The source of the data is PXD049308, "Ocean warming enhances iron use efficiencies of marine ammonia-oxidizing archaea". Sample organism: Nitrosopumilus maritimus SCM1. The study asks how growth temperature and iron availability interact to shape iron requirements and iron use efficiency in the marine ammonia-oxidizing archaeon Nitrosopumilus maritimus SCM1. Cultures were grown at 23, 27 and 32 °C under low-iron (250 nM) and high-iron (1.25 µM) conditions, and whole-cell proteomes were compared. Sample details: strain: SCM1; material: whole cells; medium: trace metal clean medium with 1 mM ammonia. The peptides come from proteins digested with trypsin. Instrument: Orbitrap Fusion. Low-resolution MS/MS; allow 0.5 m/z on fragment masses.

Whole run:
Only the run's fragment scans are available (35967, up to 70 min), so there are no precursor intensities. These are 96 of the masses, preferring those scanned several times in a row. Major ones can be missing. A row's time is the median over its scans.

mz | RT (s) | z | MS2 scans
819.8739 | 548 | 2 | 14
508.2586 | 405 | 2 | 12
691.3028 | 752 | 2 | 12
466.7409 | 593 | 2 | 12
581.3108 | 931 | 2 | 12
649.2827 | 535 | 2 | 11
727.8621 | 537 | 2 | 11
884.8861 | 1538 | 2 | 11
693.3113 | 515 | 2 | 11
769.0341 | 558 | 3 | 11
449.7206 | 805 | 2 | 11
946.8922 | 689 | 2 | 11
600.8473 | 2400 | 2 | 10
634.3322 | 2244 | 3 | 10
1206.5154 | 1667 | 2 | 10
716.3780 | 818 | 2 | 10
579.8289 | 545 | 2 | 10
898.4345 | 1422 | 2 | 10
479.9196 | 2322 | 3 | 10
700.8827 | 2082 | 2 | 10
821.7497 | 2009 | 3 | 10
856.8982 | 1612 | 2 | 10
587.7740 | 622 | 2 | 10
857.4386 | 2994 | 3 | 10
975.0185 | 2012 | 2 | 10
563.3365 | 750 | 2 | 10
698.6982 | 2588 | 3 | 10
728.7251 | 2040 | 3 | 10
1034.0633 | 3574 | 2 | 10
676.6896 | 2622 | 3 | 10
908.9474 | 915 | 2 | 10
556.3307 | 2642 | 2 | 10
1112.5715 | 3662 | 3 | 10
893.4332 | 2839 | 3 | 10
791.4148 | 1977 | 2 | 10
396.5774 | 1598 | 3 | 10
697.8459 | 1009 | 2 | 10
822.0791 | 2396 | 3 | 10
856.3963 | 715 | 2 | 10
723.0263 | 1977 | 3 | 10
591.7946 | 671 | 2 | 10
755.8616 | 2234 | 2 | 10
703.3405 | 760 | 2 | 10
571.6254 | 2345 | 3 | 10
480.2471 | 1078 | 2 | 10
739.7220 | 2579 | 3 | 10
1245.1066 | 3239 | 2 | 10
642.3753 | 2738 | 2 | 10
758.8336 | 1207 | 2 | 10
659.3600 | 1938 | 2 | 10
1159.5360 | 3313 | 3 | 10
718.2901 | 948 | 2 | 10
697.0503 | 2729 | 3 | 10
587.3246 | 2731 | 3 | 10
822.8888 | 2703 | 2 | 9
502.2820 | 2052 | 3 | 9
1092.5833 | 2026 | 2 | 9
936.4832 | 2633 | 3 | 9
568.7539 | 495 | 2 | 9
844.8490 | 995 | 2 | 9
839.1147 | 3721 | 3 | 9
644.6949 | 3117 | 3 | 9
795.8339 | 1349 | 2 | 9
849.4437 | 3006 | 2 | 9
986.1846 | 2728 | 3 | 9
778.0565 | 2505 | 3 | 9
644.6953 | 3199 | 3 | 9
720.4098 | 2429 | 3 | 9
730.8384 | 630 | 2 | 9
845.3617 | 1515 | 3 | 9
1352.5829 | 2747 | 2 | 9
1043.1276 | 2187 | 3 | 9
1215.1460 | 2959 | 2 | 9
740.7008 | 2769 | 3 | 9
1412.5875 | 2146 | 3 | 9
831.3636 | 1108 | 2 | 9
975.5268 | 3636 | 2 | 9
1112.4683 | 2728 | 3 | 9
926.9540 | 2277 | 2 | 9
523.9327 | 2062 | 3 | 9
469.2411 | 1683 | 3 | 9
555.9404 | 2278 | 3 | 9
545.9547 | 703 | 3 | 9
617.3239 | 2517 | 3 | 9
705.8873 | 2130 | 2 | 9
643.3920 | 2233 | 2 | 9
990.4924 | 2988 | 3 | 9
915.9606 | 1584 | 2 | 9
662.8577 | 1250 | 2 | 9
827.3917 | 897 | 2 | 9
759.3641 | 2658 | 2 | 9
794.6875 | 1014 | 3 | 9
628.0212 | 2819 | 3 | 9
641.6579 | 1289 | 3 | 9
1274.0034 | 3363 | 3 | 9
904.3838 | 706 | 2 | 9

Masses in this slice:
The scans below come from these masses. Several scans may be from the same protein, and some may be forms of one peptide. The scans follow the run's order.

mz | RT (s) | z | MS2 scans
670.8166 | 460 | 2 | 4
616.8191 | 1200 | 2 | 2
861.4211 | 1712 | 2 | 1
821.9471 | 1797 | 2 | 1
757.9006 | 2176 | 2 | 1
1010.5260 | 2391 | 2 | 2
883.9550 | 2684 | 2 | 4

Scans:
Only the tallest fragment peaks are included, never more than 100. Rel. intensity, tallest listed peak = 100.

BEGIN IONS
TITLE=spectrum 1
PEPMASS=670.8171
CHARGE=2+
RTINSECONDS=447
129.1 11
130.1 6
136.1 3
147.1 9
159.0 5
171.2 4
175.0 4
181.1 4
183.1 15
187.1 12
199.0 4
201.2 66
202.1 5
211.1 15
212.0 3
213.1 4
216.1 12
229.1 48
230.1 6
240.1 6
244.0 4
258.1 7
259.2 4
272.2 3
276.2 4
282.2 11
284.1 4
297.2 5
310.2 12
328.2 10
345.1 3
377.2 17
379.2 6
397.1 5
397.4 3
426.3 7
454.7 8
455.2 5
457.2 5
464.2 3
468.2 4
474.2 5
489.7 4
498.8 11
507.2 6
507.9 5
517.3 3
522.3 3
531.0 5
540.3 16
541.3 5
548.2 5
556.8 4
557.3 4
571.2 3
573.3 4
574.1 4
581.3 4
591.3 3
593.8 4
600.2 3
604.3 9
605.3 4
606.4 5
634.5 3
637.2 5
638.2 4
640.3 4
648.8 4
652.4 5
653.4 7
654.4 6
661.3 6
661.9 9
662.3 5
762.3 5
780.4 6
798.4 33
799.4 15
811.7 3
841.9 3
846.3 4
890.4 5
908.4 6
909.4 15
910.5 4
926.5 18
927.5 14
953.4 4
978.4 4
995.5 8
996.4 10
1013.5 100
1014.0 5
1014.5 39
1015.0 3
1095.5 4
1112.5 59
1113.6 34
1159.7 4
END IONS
Peak labels:
y1	147.1
y2	276.2
y3	377.2
y4	540.3
y6	798.4
y7	926.5
y8	1013.5
y9	1112.5
b2	229.1
b3	328.2
y1-H2O	129.1
y4-H2O	522.3
y6-H2O	780.4
y7-H2O	908.4
y7-NH3	909.4
y7-H2O^2+	454.7
y8-H2O	995.5
y8-NH3	996.4
y9-NH3	1095.5
b2-H2O	211.1
b3-H2O	310.2
a2	201.2
precursor-H2O^2+	661.9
imm(Y)	136.1
y4 M+1	541.3
y6 M+1	799.4
y7-NH3 M+1	910.5
y9 M+1	1113.6
Best match: EVVSQEEYTEK (99%)

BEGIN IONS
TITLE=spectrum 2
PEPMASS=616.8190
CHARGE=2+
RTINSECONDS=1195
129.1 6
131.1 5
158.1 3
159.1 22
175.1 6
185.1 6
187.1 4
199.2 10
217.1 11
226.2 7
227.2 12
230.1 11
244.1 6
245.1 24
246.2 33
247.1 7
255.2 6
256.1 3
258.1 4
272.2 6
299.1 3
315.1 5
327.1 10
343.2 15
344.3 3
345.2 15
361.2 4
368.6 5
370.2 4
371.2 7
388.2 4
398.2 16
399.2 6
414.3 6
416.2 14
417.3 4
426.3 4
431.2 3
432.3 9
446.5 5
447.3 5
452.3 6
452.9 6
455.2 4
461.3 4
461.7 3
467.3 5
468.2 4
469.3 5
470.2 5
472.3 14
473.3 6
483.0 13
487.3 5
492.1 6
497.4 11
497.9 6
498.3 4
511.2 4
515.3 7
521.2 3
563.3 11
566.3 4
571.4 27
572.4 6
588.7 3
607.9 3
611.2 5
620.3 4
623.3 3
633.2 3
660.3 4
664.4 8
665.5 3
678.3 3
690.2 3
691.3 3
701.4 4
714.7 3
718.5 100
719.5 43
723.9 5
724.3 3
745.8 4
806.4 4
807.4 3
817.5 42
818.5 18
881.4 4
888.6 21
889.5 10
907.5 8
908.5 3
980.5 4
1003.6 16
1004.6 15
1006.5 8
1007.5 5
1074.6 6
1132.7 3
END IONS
Peak labels:
y1	175.1
y2	272.2
y3	343.2
y4	472.3
y5	571.4
y6	718.5
y7	817.5
y8	888.6
y9	1003.6
y10	1074.6
b2	159.1
b3	230.1
b4	345.2
b5	416.2
b6	515.3
y1-NH3	158.1
y2-NH3	255.2
y4-NH3	455.2
y6-NH3	701.4
b4-H2O	327.1
b5-H2O	398.2
a2	131.1
a5	388.2
a6	487.3
b5 M+1	417.3
y4 M+1	473.3
y5 M+1	572.4
y6 M+1	719.5
y7 M+1	818.5
y8 M+1	889.5
Best match: TGADAVFVEAPR (99%)

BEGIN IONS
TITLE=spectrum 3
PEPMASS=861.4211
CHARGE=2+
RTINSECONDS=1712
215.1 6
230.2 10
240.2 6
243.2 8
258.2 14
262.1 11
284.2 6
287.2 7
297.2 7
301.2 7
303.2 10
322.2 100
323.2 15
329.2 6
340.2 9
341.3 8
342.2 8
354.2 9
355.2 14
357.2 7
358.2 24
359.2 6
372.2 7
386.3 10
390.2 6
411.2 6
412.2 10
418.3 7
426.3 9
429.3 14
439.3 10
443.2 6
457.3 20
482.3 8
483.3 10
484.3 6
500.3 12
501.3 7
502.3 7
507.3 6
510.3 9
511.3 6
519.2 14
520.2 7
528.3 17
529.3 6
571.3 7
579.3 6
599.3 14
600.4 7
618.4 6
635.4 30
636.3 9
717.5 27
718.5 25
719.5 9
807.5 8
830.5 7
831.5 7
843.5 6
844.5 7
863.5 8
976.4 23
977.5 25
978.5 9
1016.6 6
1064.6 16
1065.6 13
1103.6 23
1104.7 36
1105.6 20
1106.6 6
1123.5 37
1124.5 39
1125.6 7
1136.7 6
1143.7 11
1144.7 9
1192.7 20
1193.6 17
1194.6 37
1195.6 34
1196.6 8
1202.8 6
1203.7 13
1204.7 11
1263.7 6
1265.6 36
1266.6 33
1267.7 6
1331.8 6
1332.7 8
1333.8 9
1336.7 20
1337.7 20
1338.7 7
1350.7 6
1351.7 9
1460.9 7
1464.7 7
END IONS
Peak labels:
y2	303.2
y3	418.3
y6	807.5
y8	977.5
y9	1064.6
y11	1192.7
y12	1263.7
y13	1350.7
b2	243.2
b3	372.2
y13-H2O	1332.7
b3-H2O	354.2
a2	215.1
y8 M+1	978.5
y9 M+1	1065.6
y11 M+1	1193.6
Best match: ELESAGASGIFLEDQR (90%); else GVTGAAAAFDPEPTDFR (5%)
Different peptides fit this precursor.

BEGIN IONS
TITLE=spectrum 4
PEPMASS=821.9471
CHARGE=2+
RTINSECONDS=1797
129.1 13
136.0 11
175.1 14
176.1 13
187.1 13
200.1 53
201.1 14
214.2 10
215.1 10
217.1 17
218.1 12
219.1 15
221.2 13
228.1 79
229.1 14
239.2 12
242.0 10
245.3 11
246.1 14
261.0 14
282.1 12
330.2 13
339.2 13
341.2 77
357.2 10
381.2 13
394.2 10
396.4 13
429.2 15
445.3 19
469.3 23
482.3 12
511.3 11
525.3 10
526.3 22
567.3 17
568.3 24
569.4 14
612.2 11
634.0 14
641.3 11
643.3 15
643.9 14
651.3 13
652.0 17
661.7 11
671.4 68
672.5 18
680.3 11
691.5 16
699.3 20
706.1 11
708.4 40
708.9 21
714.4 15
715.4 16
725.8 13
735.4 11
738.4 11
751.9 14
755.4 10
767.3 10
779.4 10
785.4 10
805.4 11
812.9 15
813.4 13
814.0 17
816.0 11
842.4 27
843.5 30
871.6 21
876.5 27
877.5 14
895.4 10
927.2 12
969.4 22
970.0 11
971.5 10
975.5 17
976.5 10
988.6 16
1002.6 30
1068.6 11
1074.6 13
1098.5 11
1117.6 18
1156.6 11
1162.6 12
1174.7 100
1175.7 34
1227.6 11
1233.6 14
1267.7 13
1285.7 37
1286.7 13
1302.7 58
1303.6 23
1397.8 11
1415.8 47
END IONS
Peak labels:
y4	445.3
y6	671.4
y8	871.6
y9	1002.6
y10	1117.6
y11	1174.7
y12	1302.7
y12^2+	652.0
y13	1415.8
y13^2+	708.4
b2	228.1
b3	341.2
b4	469.3
b5	526.3
b6	641.3
y1-H2O	129.1
y12-NH3	1285.7
y13-H2O	1397.8
b8-NH3	842.4
a2	200.1
precursor-H2O^2+	812.9
y6 M+1	672.5
y11 M+1	1175.7
y12-NH3 M+1	1286.7
y12 M+1	1303.6
Best match: NLLQGDMSLPEGLKK (99%)

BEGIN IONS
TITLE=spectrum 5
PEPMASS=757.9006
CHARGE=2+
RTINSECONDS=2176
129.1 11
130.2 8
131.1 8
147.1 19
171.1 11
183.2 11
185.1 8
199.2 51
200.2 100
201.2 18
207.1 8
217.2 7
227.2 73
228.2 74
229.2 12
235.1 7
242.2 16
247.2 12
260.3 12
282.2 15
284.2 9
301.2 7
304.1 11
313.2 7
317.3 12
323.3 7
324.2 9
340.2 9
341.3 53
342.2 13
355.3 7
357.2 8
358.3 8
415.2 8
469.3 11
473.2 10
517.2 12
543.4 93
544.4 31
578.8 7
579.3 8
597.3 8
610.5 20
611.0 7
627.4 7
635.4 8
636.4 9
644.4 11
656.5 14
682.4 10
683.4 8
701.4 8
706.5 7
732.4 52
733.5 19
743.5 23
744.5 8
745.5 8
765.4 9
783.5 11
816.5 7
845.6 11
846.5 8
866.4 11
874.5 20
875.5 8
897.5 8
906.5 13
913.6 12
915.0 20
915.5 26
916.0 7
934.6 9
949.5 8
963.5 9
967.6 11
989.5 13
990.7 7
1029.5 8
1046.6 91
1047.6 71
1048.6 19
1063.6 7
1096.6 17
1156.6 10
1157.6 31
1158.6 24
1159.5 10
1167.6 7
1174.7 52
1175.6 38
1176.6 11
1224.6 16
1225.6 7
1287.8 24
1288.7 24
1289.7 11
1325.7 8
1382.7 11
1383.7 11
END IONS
Compared with scan 4, the neutral mass is about 128.09 Da lighter. Recurring here: scan 4's b2, b3 and b4. Shifted by that mass: scan 4's y4 to 317.3 (y3 here), y6 to 543.4 (y5 here), y8 to 743.5 (y7 here), y9 to 874.5 (y8 here), y10 to 989.5 (y9 here).
Peak labels:
y1	147.1
y2	260.3
y3	317.3
y5	543.4
y6	656.5
y7	743.5
y8	874.5
y9	989.5
y10	1046.6
y11	1174.7
y12	1287.8
y12^2+	644.4
b2	228.2
b3	341.3
b4	469.3
y1-H2O	129.1
y2-H2O	242.2
y10-NH3	1029.5
y11-H2O	1156.6
y11-NH3	1157.6
y11-H2O^2+	578.8
y12-H2O^2+	635.4
b3-H2O	323.3
b3-NH3	324.2
a2	200.2
a3	313.2
y5 M+1	544.4
y8 M+1	875.5
y9 M+1	990.7
y10 M+1	1047.6
y11-NH3 M+1	1158.6
y11 M+1	1175.6
y12 M+1	1288.7
Best match: NLLQGDMSLPEGLK (99%)

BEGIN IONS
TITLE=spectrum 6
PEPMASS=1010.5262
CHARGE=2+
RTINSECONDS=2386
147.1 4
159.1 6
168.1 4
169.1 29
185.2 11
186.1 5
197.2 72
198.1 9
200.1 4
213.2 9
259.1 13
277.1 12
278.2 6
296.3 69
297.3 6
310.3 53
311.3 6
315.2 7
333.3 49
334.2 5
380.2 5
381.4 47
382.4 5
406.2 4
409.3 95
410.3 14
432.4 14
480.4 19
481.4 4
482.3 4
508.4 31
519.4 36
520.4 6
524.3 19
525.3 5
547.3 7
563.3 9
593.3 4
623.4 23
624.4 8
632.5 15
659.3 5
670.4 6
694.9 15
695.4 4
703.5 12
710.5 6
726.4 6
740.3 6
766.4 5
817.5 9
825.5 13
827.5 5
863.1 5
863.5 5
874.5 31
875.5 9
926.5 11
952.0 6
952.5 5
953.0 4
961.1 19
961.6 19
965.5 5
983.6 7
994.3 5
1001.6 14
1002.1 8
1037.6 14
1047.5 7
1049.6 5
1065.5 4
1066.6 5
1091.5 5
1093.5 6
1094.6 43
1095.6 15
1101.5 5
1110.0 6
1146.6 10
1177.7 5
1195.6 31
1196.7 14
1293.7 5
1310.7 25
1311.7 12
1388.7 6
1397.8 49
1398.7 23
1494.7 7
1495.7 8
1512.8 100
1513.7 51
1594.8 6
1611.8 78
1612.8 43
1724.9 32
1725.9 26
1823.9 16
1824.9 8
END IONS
Peak labels:
y1	147.1
y2	333.3
y3	432.4
y4	519.4
y5	632.5
y6	703.5
y7	817.5
y8	874.5
y9	1037.6
y10	1094.6
y11	1195.6
y12	1310.7
y13	1397.8
y14	1512.8
y15	1611.8
y16	1724.9
y16^2+	863.1
y17	1823.9
y18^2+	961.1
b2	197.2
b3	296.3
b4	409.3
b5	508.4
b6	623.4
b7	710.5
b8	825.5
b9	926.5
b10	983.6
b11	1146.6
b14	1388.7
y2-H2O	315.2
y11-H2O	1177.7
y12-NH3	1293.7
y14-H2O	1494.7
y14-NH3	1495.7
y15-NH3	1594.8
y18-H2O^2+	952.0
b10-H2O	965.5
a2	169.1
a4	381.4
a5	480.4
precursor-H2O^2+	1001.6
imm(W)	159.1
b4 M+1	410.3
y4 M+1	520.4
b6 M+1	624.4
y8 M+1	875.5
y10 M+1	1095.6
y11 M+1	1196.7
y12 M+1	1311.7
y13 M+1	1398.7
y14 M+1	1513.7
y15 M+1	1612.8
y16 M+1	1725.9
y17 M+1	1824.9
Best match: VPVIVDSDTGYGNALSVWK (99%)

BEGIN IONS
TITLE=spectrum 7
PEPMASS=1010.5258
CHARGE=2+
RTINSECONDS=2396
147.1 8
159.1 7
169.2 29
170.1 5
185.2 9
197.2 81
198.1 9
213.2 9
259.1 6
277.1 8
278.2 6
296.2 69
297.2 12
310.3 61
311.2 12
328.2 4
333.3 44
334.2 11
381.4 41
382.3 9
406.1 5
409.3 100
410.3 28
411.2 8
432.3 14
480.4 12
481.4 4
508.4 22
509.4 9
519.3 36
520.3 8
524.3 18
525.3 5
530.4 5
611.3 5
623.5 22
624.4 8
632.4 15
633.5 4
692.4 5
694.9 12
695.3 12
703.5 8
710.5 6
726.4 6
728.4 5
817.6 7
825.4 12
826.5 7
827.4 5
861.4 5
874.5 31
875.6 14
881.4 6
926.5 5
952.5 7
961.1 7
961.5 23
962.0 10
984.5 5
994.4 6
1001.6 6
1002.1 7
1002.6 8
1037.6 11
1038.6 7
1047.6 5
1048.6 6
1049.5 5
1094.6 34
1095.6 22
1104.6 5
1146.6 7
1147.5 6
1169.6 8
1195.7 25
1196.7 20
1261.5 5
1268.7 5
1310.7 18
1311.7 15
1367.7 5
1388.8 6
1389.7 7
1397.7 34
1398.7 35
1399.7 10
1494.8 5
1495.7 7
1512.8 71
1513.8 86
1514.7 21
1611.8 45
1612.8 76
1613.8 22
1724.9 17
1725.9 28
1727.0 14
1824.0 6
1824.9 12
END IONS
The same precursor as scan 6 and at about the same time. The peaks in common include that scan's y11, y12, y13, y14, y15, y16, y17 and y18^2+.
Peak labels:
y1	147.1
y2	333.3
y3	432.3
y4	519.3
y5	632.4
y6	703.5
y7	817.6
y8	874.5
y9	1037.6
y10	1094.6
y11	1195.7
y12	1310.7
y13	1397.7
y14	1512.8
y15	1611.8
y16	1724.9
y17	1824.0
y18^2+	961.1
b2	197.2
b3	296.2
b4	409.3
b5	508.4
b6	623.5
b7	710.5
b8	825.4
b9	926.5
b11	1146.6
b14	1388.8
y14-H2O	1494.8
y14-NH3	1495.7
b7-H2O	692.4
a2	169.2
a4	381.4
a5	480.4
precursor-H2O^2+	1001.6
imm(W)	159.1
b4 M+1	410.3
b5 M+1	509.4
y4 M+1	520.3
b6 M+1	624.4
y5 M+1	633.5
b8 M+1	826.5
y8 M+1	875.6
y9 M+1	1038.6
y10 M+1	1095.6
b11 M+1	1147.5
y11 M+1	1196.7
y12 M+1	1311.7
y13 M+1	1398.7
Best match: VPVIVDSDTGYGNALSVWK (99%)

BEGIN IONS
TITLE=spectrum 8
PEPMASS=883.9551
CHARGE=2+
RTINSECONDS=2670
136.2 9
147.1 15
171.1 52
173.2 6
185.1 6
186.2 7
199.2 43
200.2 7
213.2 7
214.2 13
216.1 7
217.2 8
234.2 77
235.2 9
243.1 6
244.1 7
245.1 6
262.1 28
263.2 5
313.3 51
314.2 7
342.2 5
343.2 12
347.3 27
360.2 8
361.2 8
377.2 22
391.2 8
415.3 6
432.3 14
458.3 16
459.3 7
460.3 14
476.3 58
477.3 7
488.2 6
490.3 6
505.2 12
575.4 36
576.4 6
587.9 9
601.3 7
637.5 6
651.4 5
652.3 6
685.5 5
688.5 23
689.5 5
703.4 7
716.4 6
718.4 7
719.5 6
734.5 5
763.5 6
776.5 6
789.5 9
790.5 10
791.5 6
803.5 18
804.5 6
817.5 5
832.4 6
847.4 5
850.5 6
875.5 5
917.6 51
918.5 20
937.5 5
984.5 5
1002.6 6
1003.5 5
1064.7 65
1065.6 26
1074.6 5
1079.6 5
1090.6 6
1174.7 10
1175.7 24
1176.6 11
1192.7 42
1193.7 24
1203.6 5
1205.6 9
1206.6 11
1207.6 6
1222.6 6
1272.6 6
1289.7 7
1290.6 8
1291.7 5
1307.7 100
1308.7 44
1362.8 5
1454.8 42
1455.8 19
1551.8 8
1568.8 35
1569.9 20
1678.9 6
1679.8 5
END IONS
Peak labels:
y1	147.1
y2	234.2
y3	347.3
y4	476.3
y5	575.4
y6	688.5
y7	803.5
y8	917.6
y9	1064.7
y10	1192.7
y11	1307.7
y12	1454.8
y13	1568.8
b2	199.2
b3	313.3
b4	460.3
b6	703.4
b7	850.5
b9	1079.6
b11	1291.7
y2-H2O	216.1
y2-NH3	217.2
y4-H2O	458.3
y10-H2O^2+	587.9
y11-H2O	1289.7
y11-NH3	1290.6
y13-NH3	1551.8
b6-H2O	685.5
b7-H2O	832.4
a2	171.1
a4	432.3
b10-H2O or y10-H2O	1174.7
y10-NH3 or b10-NH3	1175.7
y4 M+1	477.3
y5 M+1	576.4
y6 M+1	689.5
y7 M+1	804.5
y8 M+1	918.5
y9 M+1	1065.6
y10 M+1	1193.7
y11 M+1	1308.7
y12 M+1	1455.8
y13 M+1	1569.9
Best match: VVNFDQFNDLVELSK (99%)

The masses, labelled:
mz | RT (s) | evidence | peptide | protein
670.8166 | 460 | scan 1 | EVVSQEEYTEK | Methylisocitrate lyase (A9A324)
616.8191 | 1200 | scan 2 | TGADAVFVEAPR | Methylisocitrate lyase (A9A324)
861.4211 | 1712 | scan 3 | ELESAGASGIFLEDQR | Methylisocitrate lyase (A9A324)
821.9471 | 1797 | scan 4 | NLLQGDMSLPEGLKK | Uncharacterized protein (A9A3N6)
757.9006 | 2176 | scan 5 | NLLQGDMSLPEGLK | Uncharacterized protein (A9A3N6)
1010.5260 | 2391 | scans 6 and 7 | VPVIVDSDTGYGNALSVWK | Methylisocitrate lyase (A9A324)
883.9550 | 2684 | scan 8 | VVNFDQFNDLVELSK | Methylisocitrate lyase (A9A324)

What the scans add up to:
- Scans 1, 2, 3, 6, 7 and 8: 5 peptides of Methylisocitrate lyase (Nmar_0256, A9A324). These scans cover residues 74-92, 96-111, 123-133, 173-184 and 260-274 of its 288 residues.
- Scans 4 and 5: 2 peptides of Uncharacterized protein (Nmar_1402, A9A3N6). These scans cover residues 74-88 of its 94 residues.